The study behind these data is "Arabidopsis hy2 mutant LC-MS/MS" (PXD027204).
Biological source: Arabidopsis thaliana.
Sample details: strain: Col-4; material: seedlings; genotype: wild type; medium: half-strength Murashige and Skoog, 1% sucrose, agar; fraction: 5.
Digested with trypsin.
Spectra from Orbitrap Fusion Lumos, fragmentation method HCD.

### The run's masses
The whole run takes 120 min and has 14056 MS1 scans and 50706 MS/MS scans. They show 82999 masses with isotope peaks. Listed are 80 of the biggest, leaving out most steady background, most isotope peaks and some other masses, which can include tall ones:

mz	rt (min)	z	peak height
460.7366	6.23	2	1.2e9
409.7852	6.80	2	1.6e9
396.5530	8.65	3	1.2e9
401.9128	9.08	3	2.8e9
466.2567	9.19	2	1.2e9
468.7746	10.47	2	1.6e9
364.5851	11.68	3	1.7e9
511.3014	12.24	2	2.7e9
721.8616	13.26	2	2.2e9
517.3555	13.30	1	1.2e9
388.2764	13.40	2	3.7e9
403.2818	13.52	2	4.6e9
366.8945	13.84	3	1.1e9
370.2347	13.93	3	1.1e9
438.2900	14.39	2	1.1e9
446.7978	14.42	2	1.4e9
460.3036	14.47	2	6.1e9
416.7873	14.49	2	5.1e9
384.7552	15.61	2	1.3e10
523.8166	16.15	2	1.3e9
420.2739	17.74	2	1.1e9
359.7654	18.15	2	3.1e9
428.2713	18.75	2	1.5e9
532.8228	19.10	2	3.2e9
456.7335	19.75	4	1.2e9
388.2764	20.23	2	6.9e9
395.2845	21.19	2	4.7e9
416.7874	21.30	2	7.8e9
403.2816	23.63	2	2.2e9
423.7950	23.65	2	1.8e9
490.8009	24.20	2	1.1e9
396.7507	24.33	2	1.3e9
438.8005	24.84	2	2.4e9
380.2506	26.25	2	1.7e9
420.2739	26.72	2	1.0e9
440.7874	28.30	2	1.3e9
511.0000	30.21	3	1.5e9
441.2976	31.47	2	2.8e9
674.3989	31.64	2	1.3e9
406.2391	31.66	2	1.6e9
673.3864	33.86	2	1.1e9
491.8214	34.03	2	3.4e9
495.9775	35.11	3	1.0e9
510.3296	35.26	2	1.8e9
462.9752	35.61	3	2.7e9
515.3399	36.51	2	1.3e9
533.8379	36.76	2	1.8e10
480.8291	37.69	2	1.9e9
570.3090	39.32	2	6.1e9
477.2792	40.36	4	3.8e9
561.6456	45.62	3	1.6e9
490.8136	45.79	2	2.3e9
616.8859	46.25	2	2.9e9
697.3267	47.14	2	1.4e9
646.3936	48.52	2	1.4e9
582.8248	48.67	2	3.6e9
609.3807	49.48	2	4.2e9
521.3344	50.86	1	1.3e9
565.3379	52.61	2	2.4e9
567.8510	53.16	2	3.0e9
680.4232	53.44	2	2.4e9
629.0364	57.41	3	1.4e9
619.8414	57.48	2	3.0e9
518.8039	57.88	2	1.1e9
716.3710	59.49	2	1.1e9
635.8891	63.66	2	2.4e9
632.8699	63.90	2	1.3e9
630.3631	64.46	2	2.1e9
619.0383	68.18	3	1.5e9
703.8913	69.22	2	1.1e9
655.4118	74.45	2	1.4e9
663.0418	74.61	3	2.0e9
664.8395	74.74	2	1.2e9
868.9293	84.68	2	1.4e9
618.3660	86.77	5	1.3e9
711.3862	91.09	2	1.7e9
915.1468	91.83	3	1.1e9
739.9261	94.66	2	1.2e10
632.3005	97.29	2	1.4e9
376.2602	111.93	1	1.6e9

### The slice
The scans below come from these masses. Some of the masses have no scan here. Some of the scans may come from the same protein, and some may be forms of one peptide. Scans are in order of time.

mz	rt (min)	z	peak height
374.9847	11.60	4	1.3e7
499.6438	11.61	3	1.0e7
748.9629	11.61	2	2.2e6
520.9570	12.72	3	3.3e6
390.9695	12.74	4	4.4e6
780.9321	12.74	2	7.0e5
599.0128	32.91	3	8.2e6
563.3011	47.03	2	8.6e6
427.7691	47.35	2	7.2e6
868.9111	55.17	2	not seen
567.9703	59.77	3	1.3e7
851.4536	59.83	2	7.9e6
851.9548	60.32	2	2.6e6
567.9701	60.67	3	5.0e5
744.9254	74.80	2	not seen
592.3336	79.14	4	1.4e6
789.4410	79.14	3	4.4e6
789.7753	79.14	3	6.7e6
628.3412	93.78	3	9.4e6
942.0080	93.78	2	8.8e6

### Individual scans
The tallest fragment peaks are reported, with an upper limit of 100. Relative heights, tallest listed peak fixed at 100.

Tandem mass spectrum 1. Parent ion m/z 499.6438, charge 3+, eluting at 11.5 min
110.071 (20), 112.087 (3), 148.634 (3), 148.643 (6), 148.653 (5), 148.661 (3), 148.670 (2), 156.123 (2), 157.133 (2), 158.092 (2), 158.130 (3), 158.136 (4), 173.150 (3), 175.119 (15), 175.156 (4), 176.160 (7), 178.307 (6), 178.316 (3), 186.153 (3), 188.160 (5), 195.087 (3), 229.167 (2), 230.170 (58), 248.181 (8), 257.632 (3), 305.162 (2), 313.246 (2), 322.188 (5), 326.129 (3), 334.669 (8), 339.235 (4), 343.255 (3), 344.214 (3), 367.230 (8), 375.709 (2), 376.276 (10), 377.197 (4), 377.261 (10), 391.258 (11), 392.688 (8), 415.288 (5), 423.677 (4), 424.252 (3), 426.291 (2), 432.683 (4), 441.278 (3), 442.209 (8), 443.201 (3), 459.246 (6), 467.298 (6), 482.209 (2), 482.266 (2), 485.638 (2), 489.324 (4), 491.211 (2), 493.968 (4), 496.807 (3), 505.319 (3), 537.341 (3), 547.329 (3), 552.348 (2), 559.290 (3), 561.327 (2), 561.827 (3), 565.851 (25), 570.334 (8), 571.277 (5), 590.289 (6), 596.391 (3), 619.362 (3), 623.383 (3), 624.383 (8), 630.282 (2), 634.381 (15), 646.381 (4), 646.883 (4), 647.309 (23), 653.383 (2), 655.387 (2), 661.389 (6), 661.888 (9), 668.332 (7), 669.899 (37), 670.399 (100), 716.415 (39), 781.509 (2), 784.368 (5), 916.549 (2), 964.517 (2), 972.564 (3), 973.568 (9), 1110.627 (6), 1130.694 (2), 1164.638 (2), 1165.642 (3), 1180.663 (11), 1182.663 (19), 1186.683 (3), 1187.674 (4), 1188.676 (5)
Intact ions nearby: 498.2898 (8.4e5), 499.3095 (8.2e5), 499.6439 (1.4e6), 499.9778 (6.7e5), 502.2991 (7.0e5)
First choice: (tmt)-HGK(tmt)PNEK(tmt) (99%)
Protein: H/ACA ribonucleoprotein complex subunit 4 (CBF5, Q9LD90)
Annotated peaks:
110.071  Imm-H
230.170  whole tag
339.235  a1
367.230  b1
376.276  y1
391.258  b3++
424.252  b2
493.968  precursor-NH3+++
496.807  b5++
505.319  y2
537.341  y5++
561.327  b6++
561.827  b6++ isotope
565.851  y6++
619.362  y3
716.415  y4
781.509  b3
1130.694  y6

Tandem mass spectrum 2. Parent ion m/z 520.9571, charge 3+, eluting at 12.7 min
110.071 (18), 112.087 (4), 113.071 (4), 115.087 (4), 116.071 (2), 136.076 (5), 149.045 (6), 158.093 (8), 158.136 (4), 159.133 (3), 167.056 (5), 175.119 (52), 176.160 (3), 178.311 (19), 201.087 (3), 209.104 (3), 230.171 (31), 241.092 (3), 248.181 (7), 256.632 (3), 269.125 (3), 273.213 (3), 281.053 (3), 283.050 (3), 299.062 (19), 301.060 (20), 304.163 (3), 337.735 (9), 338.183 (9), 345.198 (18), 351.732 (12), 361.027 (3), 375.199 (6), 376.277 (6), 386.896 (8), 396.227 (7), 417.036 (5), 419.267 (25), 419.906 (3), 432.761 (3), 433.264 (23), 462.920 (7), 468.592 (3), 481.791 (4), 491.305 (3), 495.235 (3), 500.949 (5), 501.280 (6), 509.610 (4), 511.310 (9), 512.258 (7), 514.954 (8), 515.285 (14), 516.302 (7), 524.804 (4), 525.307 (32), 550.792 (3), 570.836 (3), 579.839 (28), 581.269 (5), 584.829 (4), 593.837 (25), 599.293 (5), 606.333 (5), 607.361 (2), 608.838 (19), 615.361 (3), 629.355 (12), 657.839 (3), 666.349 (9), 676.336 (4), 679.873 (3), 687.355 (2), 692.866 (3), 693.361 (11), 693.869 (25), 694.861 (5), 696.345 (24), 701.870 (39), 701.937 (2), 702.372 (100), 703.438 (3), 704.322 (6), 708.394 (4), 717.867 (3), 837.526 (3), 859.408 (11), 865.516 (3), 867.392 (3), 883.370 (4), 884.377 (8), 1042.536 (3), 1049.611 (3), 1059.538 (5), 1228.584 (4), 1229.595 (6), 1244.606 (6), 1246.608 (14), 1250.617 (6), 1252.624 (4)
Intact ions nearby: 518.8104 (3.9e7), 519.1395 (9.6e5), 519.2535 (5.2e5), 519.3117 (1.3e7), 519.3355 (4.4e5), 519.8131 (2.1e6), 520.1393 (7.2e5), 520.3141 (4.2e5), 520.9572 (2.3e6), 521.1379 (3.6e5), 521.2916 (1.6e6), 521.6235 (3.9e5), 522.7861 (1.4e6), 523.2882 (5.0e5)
First choice: (tmt)-DK(tmt)YPSHAER (99%)
Protein: Uncharacterized protein (At3g46630, A0A384KCV6)
Annotated peaks:
110.071  Imm-H
112.087  Imm-R-NH3
136.076  Imm-Y
158.093  y1-NH3
175.119  y1
230.171  whole tag
256.632  y4++
304.163  y2
345.198  b1
351.732  b2++
375.199  y3
433.264  b3++
481.791  b4++
495.235  y4-NH3
512.258  y4
514.954  precursor-H2O+++
515.285  precursor-NH3+++
516.302  b5-H2O++
525.307  b5++
584.829  b6-H2O++
593.837  b6++
599.293  y5
608.838  y8++
629.355  b7++
693.869  b8++
696.345  y6
837.526  a3
859.408  y7
865.516  b3
1049.611  b5

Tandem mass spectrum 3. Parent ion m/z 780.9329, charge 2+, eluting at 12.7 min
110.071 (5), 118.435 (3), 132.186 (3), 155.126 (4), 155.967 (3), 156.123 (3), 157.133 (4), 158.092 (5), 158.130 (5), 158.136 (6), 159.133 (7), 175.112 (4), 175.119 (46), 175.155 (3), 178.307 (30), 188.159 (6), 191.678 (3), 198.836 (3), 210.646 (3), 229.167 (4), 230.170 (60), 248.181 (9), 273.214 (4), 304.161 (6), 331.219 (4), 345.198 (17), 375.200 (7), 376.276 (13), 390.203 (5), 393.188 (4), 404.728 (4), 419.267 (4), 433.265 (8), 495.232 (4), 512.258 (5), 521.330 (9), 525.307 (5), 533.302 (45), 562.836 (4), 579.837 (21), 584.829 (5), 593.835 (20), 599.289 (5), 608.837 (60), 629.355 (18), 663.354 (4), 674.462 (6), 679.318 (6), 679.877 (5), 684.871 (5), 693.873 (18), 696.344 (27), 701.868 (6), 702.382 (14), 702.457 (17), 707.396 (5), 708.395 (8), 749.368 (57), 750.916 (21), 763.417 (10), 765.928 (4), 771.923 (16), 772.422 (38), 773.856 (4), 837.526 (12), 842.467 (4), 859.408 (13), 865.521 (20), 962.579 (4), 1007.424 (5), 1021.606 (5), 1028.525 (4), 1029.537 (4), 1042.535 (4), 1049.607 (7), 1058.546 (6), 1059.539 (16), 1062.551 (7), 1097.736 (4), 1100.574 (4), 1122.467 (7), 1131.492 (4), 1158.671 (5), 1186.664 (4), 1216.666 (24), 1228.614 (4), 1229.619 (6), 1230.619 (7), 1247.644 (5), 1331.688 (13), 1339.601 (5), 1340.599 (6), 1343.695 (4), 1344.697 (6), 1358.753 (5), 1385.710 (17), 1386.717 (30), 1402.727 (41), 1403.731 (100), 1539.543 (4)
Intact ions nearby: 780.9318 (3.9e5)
Same neutral mass as scan 2, at another charge and at about the same time. Shared peaks include scan 2's y1, y2, y3, y4, y5, y6, y7 and y8++.
First choice: (tmt)-DK(tmt)YPSHAER (99%)
Protein: Uncharacterized protein (At3g46630, A0A384KCV6)
Annotated peaks:
110.071  Imm-H
158.092  y1-NH3
175.119  y1
230.170  whole tag
304.161  y2
345.198  b1
375.200  y3
393.188  int PSHA
495.232  y4-NH3
512.258  y4
525.307  b5++
584.829  b6-H2O++
593.835  b6++
599.289  y5
608.837  y8++
629.355  b7++
674.462  a2
679.318  y6-NH3
684.871  b8-H2O++
693.873  b8++
696.344  y6
702.457  b2
771.923  precursor-H2O++
772.422  precursor-NH3++
837.526  a3
859.408  y7
865.521  b3
962.579  b4
1021.606  a5
1049.607  b5
1158.671  a6
1186.664  b6
1216.666  y8

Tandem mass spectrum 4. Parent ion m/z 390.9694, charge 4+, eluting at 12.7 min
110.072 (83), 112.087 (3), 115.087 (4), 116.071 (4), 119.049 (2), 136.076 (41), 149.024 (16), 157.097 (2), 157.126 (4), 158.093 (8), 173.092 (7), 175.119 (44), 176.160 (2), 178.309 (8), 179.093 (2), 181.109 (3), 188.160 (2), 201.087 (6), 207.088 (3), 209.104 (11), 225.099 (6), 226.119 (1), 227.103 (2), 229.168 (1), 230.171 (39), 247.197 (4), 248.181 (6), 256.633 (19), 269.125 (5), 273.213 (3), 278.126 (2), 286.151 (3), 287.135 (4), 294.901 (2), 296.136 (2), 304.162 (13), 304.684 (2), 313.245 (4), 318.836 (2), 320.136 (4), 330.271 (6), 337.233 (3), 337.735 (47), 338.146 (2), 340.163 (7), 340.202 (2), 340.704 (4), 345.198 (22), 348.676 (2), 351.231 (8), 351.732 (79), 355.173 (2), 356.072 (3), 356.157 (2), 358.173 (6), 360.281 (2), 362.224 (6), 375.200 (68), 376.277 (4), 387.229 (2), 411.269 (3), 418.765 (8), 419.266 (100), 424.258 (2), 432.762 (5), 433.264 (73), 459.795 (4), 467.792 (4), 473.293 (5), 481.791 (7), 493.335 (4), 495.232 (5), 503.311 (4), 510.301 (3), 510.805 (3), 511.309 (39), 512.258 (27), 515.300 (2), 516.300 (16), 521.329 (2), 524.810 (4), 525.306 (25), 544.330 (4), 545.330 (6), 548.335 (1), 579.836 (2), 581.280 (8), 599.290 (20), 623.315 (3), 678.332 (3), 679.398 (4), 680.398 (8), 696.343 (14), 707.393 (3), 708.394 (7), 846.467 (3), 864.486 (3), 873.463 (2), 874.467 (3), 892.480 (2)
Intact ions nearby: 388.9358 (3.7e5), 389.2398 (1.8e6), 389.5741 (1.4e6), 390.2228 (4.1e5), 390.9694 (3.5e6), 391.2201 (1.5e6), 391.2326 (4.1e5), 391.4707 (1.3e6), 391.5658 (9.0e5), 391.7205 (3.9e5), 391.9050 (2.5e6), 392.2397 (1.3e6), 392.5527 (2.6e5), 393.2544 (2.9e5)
Same neutral mass as scan 2, at another charge and at about the same time. Recurring here: scan 2's b5++, y1, y2, y3, y4, y4++, y5 and y6.
First choice: (tmt)-DK(tmt)YPSHAER (99%)
Protein: Uncharacterized protein (At3g46630, A0A384KCV6)
Annotated peaks:
110.072  Imm-H
112.087  Imm-R-NH3
136.076  Imm-Y
158.093  y1-NH3
173.092  int AE-CO
175.119  y1
181.109  int HA-CO
201.087  int AE
207.088  int SH-H2O
209.104  int HA
225.099  int SH
230.171  whole tag
256.633  y4++
278.126  int SHA-H2O
286.151  y2-H2O
296.136  int SHA
304.162  y2
320.136  int HAE-H2O
338.146  int HAE
340.163  y6-NH3++
345.198  b1
348.676  y6++
351.732  b2++
358.173  y3-NH3
375.200  y3
424.258  b3-H2O++
433.264  b3++
481.791  b4++
493.335  int K(tmt)Y-CO
495.232  y4-NH3
512.258  y4
516.300  b5-H2O++
521.329  int K(tmt)Y
525.306  b5++
581.280  y5-H2O
599.290  y5
678.332  y6-H2O
696.343  y6

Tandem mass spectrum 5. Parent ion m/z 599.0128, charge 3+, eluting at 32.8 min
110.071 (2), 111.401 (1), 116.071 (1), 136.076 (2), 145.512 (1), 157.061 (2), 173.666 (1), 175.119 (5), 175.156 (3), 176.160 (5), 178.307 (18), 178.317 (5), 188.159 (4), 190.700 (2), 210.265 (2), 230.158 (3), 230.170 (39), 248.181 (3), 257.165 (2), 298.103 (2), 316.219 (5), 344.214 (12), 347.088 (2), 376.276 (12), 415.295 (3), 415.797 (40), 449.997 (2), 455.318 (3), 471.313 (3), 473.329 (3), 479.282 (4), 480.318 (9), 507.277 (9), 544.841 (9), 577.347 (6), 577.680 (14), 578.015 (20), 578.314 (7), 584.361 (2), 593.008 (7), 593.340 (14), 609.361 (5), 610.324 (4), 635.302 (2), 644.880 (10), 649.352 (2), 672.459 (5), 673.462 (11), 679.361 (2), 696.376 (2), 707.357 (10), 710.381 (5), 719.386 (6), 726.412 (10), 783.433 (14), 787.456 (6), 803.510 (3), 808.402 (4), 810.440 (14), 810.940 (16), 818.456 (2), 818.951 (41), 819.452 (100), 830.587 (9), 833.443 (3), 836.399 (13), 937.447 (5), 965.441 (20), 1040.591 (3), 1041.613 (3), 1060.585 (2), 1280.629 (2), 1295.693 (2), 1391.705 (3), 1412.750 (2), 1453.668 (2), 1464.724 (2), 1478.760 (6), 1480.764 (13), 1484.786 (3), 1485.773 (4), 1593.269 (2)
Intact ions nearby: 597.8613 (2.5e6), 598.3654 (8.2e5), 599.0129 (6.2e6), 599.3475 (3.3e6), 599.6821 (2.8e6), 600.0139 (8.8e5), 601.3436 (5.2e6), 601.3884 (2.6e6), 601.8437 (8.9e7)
First choice: (tmt)-NYAEEEPK(tmt)K(tmt) (99%)
Protein: Signal peptidase complex subunit 2 (At2g39960, P58684)
Annotated peaks:
136.076  Imm-Y
230.170  whole tag
316.219  a1
344.214  b1
376.276  y1
415.797  y3++
471.313  y4-H2O++
479.282  a2
480.318  y4++
507.277  b2
544.841  y5++
578.314  b3
584.361  int EPK(tmt)
593.008  precursor-H2O+++
593.340  precursor-NH3+++
609.361  y6++
644.880  y7++
679.361  a4
707.357  b4
710.381  b8++
726.412  y8++
808.402  a5
830.587  y3
836.399  b5
937.447  a6
965.441  b6

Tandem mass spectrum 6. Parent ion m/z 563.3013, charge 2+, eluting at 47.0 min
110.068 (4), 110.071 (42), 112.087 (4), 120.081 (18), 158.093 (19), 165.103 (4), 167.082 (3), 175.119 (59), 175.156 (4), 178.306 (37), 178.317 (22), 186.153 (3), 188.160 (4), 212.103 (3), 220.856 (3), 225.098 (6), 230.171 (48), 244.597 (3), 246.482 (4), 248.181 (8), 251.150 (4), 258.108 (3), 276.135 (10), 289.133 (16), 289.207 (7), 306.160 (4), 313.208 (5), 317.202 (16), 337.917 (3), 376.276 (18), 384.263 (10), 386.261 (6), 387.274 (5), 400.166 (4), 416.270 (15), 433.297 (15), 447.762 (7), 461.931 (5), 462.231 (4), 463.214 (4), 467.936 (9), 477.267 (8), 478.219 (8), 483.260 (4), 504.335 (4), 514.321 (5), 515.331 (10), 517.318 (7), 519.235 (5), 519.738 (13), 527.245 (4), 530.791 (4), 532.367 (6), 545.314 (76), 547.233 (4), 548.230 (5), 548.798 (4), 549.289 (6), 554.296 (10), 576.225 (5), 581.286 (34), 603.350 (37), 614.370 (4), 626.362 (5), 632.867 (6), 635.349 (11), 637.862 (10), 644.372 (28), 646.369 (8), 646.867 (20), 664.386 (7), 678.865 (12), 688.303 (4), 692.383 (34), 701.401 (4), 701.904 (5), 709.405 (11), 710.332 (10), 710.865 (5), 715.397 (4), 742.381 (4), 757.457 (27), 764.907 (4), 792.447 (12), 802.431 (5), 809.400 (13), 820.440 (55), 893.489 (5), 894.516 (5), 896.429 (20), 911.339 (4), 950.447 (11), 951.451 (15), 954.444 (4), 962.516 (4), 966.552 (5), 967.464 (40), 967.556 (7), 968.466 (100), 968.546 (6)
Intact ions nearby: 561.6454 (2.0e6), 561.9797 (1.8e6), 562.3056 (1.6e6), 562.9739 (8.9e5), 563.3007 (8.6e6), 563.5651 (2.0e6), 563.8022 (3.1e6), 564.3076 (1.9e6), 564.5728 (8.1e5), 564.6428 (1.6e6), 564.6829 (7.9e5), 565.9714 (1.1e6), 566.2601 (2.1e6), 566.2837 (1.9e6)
First choice: (tmt)-SVEFQMR (99%)
Protein: 3-ketoacyl-CoA synthase 5 (KCS5, Q9C6L5) (or a close relative)
Annotated peaks:
112.087  Imm-R-NH3
120.081  Imm-F
158.093  y1-NH3
175.119  y1
230.171  whole tag
289.133  y2-NH3
289.207  a1
306.160  y2
317.202  b1
416.270  b2
517.318  a3
545.314  b3
554.296  precursor-H2O++
581.286  y4
664.386  a4
692.383  b4
710.332  y5
792.447  a5
802.431  b5-H2O
809.400  y6
820.440  b5
Probable second peptide in the scan: (tmt)-M(ox)PK(tmt)PPEDSHLEQIVR [z=4] - y3 387.274, y4 515.331, y5 644.372, y6 757.457, y7 894.516

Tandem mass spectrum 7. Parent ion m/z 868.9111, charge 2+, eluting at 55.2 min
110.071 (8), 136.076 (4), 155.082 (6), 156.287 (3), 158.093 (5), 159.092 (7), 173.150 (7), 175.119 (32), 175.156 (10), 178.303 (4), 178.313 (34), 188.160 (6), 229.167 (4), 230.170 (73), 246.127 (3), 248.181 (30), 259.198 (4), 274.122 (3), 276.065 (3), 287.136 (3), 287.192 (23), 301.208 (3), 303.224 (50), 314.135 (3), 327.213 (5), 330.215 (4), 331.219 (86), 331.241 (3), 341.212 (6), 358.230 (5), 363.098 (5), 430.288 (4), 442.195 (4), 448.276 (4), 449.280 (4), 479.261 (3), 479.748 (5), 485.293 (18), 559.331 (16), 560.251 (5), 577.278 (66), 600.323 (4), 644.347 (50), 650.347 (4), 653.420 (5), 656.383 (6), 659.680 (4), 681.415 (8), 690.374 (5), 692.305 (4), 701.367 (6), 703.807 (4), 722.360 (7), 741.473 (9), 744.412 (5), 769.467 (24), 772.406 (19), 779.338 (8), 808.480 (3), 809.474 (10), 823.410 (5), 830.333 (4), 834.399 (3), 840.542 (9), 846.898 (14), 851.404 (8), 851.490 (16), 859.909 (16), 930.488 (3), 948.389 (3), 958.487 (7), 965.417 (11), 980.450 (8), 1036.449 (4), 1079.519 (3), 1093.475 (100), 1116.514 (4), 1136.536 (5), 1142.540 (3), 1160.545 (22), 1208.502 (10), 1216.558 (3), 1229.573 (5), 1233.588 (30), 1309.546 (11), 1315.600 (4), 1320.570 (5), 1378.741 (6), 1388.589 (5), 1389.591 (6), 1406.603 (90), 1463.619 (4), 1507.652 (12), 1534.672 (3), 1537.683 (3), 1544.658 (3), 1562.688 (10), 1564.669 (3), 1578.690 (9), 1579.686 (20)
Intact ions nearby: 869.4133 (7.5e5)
First choice: (tmt)-TPTDGAWSDC(cam)IER (99%)
Protein: 3-ketoacyl-CoA synthase 5 (KCS5, Q9C6L5)
Annotated peaks:
158.093  y1-NH3
159.092  Imm-W
175.119  y1
230.170  whole tag
246.127  int C(cam)I-CO
274.122  int C(cam)I
276.065  int DC(cam)
287.136  y2-NH3
303.224  a1
314.135  int PTD
331.219  b1
363.098  int SDC(cam)
442.195  int PTDGA
560.251  y4-NH3
577.278  y4
644.347  b4
692.305  y5
701.367  b5
703.807  y12++
744.412  a6
772.406  b6
779.338  y6
859.909  precursor-H2O++
930.488  a7
948.389  y7-NH3
958.487  b7
965.417  y7
1036.449  y8
1093.475  y9
1142.540  b9-H2O
1160.545  b9
1208.502  y10
1309.546  y11
1320.570  b10
1388.589  y12-H2O
1389.591  y12-H2O isotope
1406.603  y12

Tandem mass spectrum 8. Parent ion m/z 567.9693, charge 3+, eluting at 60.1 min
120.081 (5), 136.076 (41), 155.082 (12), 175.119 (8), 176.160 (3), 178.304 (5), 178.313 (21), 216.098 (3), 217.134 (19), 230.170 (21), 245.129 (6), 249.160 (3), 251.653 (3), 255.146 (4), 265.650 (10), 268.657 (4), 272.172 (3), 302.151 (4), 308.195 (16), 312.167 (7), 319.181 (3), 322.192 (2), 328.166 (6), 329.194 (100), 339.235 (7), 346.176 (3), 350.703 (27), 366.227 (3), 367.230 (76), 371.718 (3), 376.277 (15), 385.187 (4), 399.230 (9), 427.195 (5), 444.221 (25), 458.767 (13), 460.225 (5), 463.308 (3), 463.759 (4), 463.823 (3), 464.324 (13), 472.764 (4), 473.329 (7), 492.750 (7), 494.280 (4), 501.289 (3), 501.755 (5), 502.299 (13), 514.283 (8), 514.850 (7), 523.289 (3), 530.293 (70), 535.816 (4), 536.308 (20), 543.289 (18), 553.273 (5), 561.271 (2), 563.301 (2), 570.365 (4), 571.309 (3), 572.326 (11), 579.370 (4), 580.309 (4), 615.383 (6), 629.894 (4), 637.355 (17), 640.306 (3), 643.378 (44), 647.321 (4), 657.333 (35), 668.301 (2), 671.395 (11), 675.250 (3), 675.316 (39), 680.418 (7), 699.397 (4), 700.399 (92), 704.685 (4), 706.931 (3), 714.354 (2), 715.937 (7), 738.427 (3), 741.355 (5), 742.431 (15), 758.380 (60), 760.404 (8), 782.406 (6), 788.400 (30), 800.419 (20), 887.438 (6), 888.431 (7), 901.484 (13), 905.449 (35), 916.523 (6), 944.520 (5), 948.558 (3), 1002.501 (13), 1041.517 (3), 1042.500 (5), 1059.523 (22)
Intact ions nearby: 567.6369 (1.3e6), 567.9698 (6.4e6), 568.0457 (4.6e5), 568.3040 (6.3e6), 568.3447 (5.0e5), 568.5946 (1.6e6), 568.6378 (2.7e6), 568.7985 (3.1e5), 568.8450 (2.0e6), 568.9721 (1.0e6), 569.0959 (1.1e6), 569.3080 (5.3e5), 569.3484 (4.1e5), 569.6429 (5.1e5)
First choice: (tmt)-HYLGPFTNVDGPR (99%)
Protein: 3-oxo-Delta(4,5)-steroid 5-beta-reductase (VEP1, Q9STX2)
Annotated peaks:
120.081  Imm-F
136.076  Imm-Y
155.082  int GP
175.119  y1
216.098  int TN
217.134  int PF-CO
230.170  whole tag
245.129  int PF
255.146  y2-NH3
265.650  b2++
272.172  y2
302.151  int GPF
312.167  y3-NH3
322.192  b3++
328.166  int PFT-H2O
329.194  y3
339.235  a1
346.176  int PFT
350.703  b4++
367.230  b1
399.230  b5++
427.195  y4-NH3
444.221  y4
463.759  b6-H2O++
472.764  b6++
492.750  y9-H2O++
501.755  y9++
502.299  a2
514.283  b7-H2O++
523.289  b7++
530.293  b2
543.289  y5
571.309  b8-H2O++
580.309  b8++
615.383  a3
640.306  y6-NH3
643.378  b3
657.333  y6
700.399  b4
741.355  y7-NH3
758.380  y7
887.438  y8-H2O
888.431  y8-NH3
905.449  y8
916.523  a6
944.520  b6
1002.501  y9
1041.517  y10-H2O
1042.500  y10-NH3
1059.523  y10
Probable second peptide in the scan: (tmt)-DDTNILYTC(cam)K(tmt) [z=3] - y1 376.277, b2 460.225, y2 536.308, b3 561.271, y3 637.355, b4 675.316, b5 788.400, y4 800.419, b6 901.484

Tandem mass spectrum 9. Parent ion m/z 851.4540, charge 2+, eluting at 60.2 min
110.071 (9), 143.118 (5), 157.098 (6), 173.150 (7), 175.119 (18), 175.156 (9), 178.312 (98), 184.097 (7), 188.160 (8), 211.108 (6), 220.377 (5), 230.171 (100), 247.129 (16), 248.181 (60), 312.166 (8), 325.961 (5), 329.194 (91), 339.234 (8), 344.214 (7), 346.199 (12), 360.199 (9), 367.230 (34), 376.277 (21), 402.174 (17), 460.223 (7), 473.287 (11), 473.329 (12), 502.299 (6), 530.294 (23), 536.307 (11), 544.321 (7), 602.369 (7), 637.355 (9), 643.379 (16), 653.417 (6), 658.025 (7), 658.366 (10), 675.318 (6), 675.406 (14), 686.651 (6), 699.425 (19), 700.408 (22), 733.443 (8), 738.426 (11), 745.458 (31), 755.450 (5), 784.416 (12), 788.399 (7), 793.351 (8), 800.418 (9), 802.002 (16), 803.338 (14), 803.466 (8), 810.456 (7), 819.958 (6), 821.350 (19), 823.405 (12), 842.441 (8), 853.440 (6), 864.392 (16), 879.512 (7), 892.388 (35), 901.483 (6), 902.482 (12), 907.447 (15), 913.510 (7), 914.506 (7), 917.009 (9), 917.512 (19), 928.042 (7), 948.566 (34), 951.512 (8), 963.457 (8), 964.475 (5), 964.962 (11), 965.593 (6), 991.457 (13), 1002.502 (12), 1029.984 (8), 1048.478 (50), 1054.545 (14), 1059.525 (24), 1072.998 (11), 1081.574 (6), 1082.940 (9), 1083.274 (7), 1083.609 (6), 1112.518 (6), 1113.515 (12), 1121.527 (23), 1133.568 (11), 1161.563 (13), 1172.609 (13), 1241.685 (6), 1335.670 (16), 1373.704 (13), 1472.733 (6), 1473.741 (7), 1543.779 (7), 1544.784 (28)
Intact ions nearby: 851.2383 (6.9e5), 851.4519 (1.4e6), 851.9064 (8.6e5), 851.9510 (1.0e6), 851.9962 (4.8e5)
Same neutral mass as scan 8, at another charge and at about the same time. The peaks in common include that scan's b1, b2, b3, y1, y3, y9 and y10.
First choice: (tmt)-HYLGPFTNVDGPR (98%)
Protein: 3-oxo-Delta(4,5)-steroid 5-beta-reductase (VEP1, Q9STX2)
Annotated peaks:
110.071  Imm-H
175.119  y1
230.171  whole tag
312.166  y3-NH3
329.194  y3
339.234  a1
367.230  b1
502.299  a2
530.294  b2
643.379  b3
842.441  precursor-H2O++
1002.502  y9
1059.525  y10
1172.609  y11
1335.670  y12
1373.704  b10
Probable second peptide in the scan: (tmt)-DDTNILYTC(cam)K(tmt) [z=2] - y1 376.277, b2 460.223, y2 536.307, y3 637.355, b4 675.318, b5 788.399, y4 800.418, b6 901.483, y5 913.510, y8 1241.685

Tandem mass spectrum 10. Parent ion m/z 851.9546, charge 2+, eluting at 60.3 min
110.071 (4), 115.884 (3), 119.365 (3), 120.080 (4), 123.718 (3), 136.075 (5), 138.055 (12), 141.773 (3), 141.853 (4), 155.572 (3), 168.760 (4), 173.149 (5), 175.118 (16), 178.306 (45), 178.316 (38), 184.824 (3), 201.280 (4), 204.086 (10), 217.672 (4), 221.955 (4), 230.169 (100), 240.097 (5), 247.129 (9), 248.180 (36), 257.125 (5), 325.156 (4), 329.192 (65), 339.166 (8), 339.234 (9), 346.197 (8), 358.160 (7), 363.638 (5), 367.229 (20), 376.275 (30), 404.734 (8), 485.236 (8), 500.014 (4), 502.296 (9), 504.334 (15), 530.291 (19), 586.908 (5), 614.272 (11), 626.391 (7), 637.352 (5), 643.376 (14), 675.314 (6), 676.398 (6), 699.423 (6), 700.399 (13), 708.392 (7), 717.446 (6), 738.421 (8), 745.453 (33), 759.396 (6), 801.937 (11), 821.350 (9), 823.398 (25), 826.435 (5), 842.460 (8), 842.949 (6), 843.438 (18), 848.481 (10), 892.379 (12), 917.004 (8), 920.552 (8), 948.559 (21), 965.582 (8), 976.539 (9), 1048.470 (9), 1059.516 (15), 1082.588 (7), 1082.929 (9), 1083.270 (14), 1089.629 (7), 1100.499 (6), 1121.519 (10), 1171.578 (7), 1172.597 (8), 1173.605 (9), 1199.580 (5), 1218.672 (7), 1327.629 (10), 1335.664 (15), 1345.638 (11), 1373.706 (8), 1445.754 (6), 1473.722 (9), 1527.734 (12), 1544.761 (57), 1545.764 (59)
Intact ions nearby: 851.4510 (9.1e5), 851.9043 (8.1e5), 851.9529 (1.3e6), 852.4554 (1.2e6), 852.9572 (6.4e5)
First choice: (tmt)-HYLGPFTNVDGPR at M+1 (99%)
Protein: 3-oxo-Delta(4,5)-steroid 5-beta-reductase (VEP1, Q9STX2)
Annotated peaks:
110.071  Imm-H
120.080  Imm-F
136.075  Imm-Y
175.118  y1
230.169  whole tag
329.192  y3
339.234  a1
367.229  b1
502.296  a2
530.291  b2
643.376  b3
700.399  b4
1059.516  y10
1172.597  y11
1173.605  y11 isotope
1335.664  y12
1373.706  b10

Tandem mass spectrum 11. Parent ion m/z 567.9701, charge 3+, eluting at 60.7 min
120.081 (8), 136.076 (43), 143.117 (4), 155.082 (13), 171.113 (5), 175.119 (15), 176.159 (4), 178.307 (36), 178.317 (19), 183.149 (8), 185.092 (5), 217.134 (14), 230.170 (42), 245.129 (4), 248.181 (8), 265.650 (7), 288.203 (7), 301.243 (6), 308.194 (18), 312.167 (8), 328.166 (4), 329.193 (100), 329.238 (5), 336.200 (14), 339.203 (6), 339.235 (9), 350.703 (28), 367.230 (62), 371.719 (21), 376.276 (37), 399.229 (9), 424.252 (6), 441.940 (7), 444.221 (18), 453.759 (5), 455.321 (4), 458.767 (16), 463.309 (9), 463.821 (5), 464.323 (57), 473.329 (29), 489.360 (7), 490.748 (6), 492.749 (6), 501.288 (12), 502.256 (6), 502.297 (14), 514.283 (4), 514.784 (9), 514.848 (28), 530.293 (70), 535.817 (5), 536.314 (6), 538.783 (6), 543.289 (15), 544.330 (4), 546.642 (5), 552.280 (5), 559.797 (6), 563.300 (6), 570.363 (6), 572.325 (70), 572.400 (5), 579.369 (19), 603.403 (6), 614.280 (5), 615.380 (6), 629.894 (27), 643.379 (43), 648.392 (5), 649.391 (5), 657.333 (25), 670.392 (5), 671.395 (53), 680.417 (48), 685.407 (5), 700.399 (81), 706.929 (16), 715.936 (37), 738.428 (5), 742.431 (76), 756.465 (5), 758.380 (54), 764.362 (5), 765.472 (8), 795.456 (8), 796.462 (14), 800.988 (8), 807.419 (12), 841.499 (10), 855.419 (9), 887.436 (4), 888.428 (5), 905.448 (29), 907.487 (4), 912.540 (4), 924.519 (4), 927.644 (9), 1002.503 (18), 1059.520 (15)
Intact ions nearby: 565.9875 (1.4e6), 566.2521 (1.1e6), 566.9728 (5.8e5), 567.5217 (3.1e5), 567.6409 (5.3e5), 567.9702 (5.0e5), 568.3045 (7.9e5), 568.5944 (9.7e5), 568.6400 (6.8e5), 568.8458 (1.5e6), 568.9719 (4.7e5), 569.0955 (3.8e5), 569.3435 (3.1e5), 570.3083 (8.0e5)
Same precursor as scan 8. Recurring here: that scan's y3, y4, y5, y6, y7, y8, y9 and y10.
First choice: (tmt)-HYLGPFTNVDGPR (99%)
Protein: 3-oxo-Delta(4,5)-steroid 5-beta-reductase (VEP1, Q9STX2)
Annotated peaks:
120.081  Imm-F
136.076  Imm-Y
143.117  int LG-CO
155.082  int GP
171.113  int LG
175.119  y1
217.134  int PF-CO
230.170  whole tag
245.129  int PF
265.650  b2++
312.167  y3-NH3
329.193  y3
339.235  a1
350.703  b4++
367.230  b1
399.229  b5++
444.221  y4
492.749  y9-H2O++
502.297  a2
514.283  b7-H2O++
530.293  b2
543.289  y5
615.380  a3
643.379  b3
657.333  y6
700.399  b4
758.380  y7
887.436  y8-H2O
888.428  y8-NH3
905.448  y8
1002.503  y9
1059.520  y10

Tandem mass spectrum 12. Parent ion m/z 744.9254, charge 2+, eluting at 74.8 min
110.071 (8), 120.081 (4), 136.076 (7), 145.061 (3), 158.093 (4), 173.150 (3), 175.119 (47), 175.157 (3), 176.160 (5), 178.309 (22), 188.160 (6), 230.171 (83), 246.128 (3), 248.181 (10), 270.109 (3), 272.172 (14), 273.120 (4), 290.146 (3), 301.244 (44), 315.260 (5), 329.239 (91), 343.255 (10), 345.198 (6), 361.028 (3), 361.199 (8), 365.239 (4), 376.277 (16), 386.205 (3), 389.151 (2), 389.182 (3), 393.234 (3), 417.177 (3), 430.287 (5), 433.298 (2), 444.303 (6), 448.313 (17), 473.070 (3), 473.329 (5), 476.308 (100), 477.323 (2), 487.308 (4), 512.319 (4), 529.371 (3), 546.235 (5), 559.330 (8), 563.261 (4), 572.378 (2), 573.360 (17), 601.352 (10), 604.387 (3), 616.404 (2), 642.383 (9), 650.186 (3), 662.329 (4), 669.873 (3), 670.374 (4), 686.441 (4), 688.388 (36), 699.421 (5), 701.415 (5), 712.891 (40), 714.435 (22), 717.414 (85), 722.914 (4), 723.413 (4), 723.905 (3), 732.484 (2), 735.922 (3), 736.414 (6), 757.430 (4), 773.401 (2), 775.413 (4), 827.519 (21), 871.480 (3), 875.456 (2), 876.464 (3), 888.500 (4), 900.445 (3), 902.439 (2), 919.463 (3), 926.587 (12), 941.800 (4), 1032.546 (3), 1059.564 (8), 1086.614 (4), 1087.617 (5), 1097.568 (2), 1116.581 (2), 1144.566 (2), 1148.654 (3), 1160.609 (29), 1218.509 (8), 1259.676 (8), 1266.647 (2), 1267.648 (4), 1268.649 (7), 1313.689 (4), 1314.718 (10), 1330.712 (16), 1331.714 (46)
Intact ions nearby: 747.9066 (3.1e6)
First choice: (tmt)-VTGNLIVC(cam)IDR (99%)
Protein: H/ACA ribonucleoprotein complex subunit 4 (CBF5, Q9LD90)
Annotated peaks:
158.093  y1-NH3
175.119  y1
230.171  whole tag
273.120  y2-NH3
290.146  y2
301.244  a1
329.239  b1
386.205  y3-NH3
389.151  int C(cam)ID
430.287  b2
487.308  b3
546.235  y4-NH3
563.261  y4
573.360  a4
601.352  b4
662.329  y5
686.441  a5
714.435  b5
735.922  precursor-H2O++
736.414  precursor-NH3++
775.413  y6
827.519  b6
888.500  y7
926.587  b7
1059.564  y9
1086.614  b8
1087.617  b8 isotope
1160.609  y10
1314.718  b10

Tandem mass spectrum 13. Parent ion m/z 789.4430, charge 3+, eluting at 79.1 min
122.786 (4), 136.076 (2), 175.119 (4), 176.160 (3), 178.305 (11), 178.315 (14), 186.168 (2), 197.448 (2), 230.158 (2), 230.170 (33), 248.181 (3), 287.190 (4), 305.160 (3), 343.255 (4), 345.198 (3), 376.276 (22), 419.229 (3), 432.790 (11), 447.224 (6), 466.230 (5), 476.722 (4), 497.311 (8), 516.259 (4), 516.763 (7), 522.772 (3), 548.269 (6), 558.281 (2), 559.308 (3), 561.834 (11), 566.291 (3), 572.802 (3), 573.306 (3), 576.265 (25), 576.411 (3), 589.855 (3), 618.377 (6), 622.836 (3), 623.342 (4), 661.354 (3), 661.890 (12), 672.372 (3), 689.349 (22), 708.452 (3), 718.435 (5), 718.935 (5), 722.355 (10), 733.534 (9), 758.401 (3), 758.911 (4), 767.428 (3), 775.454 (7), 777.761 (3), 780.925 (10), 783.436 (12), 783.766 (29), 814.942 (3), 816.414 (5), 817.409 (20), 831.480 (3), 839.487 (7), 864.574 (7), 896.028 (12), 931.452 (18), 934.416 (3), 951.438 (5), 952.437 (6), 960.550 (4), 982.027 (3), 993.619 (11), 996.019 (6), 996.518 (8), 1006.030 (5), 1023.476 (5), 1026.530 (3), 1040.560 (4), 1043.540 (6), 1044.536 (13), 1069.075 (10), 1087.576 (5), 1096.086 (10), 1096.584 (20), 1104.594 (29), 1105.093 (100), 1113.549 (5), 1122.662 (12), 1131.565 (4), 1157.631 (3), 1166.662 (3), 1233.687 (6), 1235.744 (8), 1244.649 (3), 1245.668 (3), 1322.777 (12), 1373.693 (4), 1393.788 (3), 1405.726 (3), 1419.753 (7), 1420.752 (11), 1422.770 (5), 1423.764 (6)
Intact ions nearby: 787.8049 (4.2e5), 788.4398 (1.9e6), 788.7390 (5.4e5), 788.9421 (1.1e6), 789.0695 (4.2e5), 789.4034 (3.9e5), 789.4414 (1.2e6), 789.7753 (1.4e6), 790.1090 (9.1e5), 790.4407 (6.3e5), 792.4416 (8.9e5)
First choice: (tmt)-GC(cam)ELQNLSLEEMK(tmt)K(tmt) (99%)
Protein: Argininosuccinate lyase, chloroplastic (At5g10920, Q9LEU8)
Annotated peaks:
230.170  whole tag
287.190  b1
376.276  y1
419.229  a2
432.790  y3++
447.224  b2
497.311  y4++
548.269  a3
561.834  y5++
576.265  b3
618.377  y6++
661.354  a4
661.890  y7++
689.349  b4
718.435  y8++
718.935  y8++ isotope
733.534  y2
775.454  y9++
783.436  precursor-H2O+++
783.766  precursor-NH3+++
817.409  b5
839.487  y10++
864.574  y3
896.028  y11++
931.452  b6
960.550  y12++
993.619  y4
996.019  b13++
996.518  b13++ isotope
1026.530  b7-H2O
1040.560  y13++
1044.536  b7
1113.549  b8-H2O
1122.662  y5
1131.565  b8
1235.744  y6
1244.649  b9
1322.777  y7
1373.693  b10

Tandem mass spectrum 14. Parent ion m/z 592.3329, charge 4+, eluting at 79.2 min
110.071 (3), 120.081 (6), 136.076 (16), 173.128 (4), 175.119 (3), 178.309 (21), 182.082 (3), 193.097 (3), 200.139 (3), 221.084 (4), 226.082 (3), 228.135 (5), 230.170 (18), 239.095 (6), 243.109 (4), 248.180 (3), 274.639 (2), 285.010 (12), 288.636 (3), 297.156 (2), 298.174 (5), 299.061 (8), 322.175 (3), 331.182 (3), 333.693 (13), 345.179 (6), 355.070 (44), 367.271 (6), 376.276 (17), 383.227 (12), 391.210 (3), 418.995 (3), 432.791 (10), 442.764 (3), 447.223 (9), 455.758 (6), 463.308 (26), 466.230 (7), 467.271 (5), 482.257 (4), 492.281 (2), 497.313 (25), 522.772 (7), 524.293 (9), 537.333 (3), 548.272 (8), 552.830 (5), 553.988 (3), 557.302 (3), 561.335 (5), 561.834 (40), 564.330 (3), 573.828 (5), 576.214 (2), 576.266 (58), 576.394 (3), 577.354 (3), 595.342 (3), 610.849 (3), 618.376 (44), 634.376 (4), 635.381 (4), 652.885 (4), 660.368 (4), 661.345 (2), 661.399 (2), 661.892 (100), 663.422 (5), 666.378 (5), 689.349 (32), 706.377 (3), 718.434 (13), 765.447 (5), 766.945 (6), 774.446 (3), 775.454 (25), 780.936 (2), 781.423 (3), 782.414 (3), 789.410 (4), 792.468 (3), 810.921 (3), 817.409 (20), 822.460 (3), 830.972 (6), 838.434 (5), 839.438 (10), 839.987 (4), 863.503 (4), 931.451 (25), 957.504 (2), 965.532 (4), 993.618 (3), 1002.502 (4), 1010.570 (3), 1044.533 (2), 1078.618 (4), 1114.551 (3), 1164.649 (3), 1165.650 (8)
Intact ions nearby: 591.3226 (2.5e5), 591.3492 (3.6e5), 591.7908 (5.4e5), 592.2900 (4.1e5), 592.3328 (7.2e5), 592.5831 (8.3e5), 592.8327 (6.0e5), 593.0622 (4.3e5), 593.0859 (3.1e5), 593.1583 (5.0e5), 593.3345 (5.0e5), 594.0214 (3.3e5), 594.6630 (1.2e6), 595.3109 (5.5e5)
The same neutral mass as scan 13, at another charge and at about the same time. The peaks in common include that scan's y3++, y4, y4++, y5++, y6++, y7++, y8++ and y9++.
First choice: (tmt)-GC(cam)ELQNLSLEEMK(tmt)K(tmt) (99%)
Protein: Argininosuccinate lyase, chloroplastic (At5g10920, Q9LEU8)
Annotated peaks:
200.139  int NL-CO
228.135  int NL
230.170  whole tag
243.109  int QN
367.271  y2++
376.276  y1
432.791  y3++
447.223  b2
497.313  y4++
548.272  a3
552.830  y5-H2O++
561.834  y5++
576.266  b3
618.376  y6++
652.885  y7-H2O++
661.892  y7++
689.349  b4
718.434  y8++
766.945  y9-NH3++
775.454  y9++
789.410  a5
817.409  b5
830.972  y10-NH3++
931.451  b6
993.618  y4
1044.533  b7
1114.551  b8-NH3
Probable second peptide in the scan: (tmt)-DHLAVFAESLSK(tmt) [z=3] - y2 463.308, b2 482.257, y3 576.394, b3 595.342, y4 663.422, b4 666.378, b5 765.447, y5 792.468, y6 863.503, y7 1010.570

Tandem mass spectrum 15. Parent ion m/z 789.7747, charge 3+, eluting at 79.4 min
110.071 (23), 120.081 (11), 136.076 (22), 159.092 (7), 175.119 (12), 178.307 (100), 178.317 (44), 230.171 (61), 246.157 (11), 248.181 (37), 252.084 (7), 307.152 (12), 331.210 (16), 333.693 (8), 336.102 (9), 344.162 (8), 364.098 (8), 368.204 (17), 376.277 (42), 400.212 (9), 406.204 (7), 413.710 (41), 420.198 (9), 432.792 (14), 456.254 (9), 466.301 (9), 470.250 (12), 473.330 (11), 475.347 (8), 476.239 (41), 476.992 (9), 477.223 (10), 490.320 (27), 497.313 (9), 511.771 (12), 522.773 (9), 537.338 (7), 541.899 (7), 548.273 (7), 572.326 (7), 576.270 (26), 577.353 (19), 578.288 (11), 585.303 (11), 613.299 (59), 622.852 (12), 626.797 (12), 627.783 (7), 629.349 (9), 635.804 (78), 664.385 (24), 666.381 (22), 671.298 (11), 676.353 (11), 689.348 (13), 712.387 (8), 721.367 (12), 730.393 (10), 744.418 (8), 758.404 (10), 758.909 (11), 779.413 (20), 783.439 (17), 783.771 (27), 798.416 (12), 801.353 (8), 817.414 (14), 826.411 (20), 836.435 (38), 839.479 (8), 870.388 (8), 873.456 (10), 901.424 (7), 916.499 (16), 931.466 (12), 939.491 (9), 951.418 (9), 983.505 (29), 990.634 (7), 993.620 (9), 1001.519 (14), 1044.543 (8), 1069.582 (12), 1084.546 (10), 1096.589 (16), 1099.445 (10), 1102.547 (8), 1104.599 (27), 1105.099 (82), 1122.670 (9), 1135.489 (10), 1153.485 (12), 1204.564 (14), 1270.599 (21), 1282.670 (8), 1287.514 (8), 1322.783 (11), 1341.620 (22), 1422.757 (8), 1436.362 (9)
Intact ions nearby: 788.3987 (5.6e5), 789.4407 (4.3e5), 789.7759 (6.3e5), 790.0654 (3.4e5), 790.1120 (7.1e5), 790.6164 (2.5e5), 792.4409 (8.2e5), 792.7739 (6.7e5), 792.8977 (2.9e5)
First choice: (tmt)-GC(cam)ELQNLSLEEMK(tmt)K(tmt) at M+1 (90%)
Protein: Argininosuccinate lyase, chloroplastic (At5g10920, Q9LEU8)
Annotated peaks:
230.171  whole tag
376.277  y1
432.792  y3++
497.313  y4++
548.273  a3
576.270  b3
689.348  b4
783.439  precursor-H2O+++
783.771  precursor-NH3+++
817.414  b5
839.479  y10++
931.466  b6
993.620  y4
1044.543  b7
1122.670  y5
1322.783  y7

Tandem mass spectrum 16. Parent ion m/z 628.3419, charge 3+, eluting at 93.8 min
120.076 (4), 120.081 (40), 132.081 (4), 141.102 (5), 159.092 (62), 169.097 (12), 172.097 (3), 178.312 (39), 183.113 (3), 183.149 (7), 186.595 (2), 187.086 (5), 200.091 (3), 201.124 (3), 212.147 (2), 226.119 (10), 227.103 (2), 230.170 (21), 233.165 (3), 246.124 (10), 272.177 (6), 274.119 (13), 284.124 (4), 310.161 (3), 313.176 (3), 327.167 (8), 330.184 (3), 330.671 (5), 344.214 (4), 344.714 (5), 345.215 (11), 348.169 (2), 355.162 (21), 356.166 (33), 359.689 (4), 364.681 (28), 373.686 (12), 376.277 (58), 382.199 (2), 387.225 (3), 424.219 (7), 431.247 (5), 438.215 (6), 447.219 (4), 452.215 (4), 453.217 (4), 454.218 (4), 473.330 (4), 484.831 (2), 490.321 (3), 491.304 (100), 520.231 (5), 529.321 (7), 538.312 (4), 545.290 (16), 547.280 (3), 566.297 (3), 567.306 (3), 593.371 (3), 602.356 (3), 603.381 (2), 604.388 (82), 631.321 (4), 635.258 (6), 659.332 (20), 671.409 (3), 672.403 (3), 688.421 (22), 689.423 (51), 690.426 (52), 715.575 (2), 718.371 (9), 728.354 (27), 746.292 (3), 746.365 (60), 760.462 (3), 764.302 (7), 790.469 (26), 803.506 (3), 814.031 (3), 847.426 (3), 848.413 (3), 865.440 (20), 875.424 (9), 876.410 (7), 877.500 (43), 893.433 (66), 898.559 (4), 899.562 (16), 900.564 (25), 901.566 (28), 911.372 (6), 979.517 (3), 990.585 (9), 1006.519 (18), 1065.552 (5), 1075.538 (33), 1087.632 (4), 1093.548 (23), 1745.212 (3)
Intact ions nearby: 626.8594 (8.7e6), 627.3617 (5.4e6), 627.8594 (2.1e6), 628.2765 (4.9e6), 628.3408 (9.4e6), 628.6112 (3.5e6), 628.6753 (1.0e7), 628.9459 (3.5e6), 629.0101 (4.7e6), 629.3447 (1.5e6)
First choice: (tmt)-NSNNSFISWIDK(tmt) (99%)
Protein: 3-oxo-Delta(4,5)-steroid 5-beta-reductase (VEP1, Q9STX2)
Annotated peaks:
120.081  Imm-F
159.092  Imm-W
183.113  int IS-H2O
201.124  int IS
230.170  whole tag
246.124  int SW-CO
274.119  int SW
344.214  b1
376.277  y1
387.225  y4-NH3++
431.247  b2
491.304  y2
545.290  b3
604.388  y3
659.332  b4
718.371  y10-NH3++
728.354  b5-H2O
746.365  b5
790.469  y4
865.440  a6
875.424  b6-H2O
876.410  b6-NH3
877.500  y5
893.433  b6
990.585  y6
1006.519  b7
1065.552  a8
1075.538  b8-H2O
1093.548  b8

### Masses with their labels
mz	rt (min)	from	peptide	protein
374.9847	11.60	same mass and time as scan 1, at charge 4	(tmt)-HGK(tmt)PNEK(tmt)	CBF5
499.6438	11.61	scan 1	(tmt)-HGK(tmt)PNEK(tmt)	CBF5
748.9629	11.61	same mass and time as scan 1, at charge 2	(tmt)-HGK(tmt)PNEK(tmt)	CBF5
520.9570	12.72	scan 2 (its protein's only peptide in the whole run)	(tmt)-DK(tmt)YPSHAER	Uncharacterized protein (A0A384KCV6) (rests on one peptide)
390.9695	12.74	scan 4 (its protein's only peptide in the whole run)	(tmt)-DK(tmt)YPSHAER	Uncharacterized protein (A0A384KCV6) (rests on one peptide)
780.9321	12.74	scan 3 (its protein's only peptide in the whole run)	(tmt)-DK(tmt)YPSHAER	Uncharacterized protein (A0A384KCV6) (rests on one peptide)
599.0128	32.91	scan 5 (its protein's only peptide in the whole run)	(tmt)-NYAEEEPK(tmt)K(tmt)	At2g39960 (rests on one peptide)
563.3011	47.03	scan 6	(tmt)-SVEFQMR	KCS5 (or a close relative)
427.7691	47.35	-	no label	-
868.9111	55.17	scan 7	(tmt)-TPTDGAWSDC(cam)IER	KCS5
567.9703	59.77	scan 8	(tmt)-HYLGPFTNVDGPR	VEP1
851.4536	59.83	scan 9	(tmt)-HYLGPFTNVDGPR	VEP1
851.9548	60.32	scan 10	(tmt)-HYLGPFTNVDGPR at M+1	VEP1
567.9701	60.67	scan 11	(tmt)-HYLGPFTNVDGPR	VEP1
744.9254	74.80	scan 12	(tmt)-VTGNLIVC(cam)IDR	CBF5
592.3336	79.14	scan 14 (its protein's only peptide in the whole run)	(tmt)-GC(cam)ELQNLSLEEMK(tmt)K(tmt)	At5g10920 (rests on one peptide)
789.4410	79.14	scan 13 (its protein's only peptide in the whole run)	(tmt)-GC(cam)ELQNLSLEEMK(tmt)K(tmt)	At5g10920 (rests on one peptide)
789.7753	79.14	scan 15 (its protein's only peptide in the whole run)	(tmt)-GC(cam)ELQNLSLEEMK(tmt)K(tmt) at M+1	At5g10920 (rests on one peptide)
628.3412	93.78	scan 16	(tmt)-NSNNSFISWIDK(tmt)	VEP1
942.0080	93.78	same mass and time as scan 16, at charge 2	(tmt)-NSNNSFISWIDK(tmt)	VEP1

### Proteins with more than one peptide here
- Scans 1 and 12: 2 peptides of H/ACA ribonucleoprotein complex subunit 4 (CBF5, Q9LD90). These scans cover residues 119-129 and 392-398 of its 565 residues.
- Scans 6 and 7: 2 peptides of 3-ketoacyl-CoA synthase 5 (KCS5, Q9C6L5). These scans cover residues 119-125 and 469-481 of its 492 residues. 1 of the peptides could also come from a close relative.
- Scans 8, 9, 10, 11 and 16: 2 peptides of 3-oxo-Delta(4,5)-steroid 5-beta-reductase (VEP1, Q9STX2). These scans cover residues 148-160 and 369-380 of its 388 residues.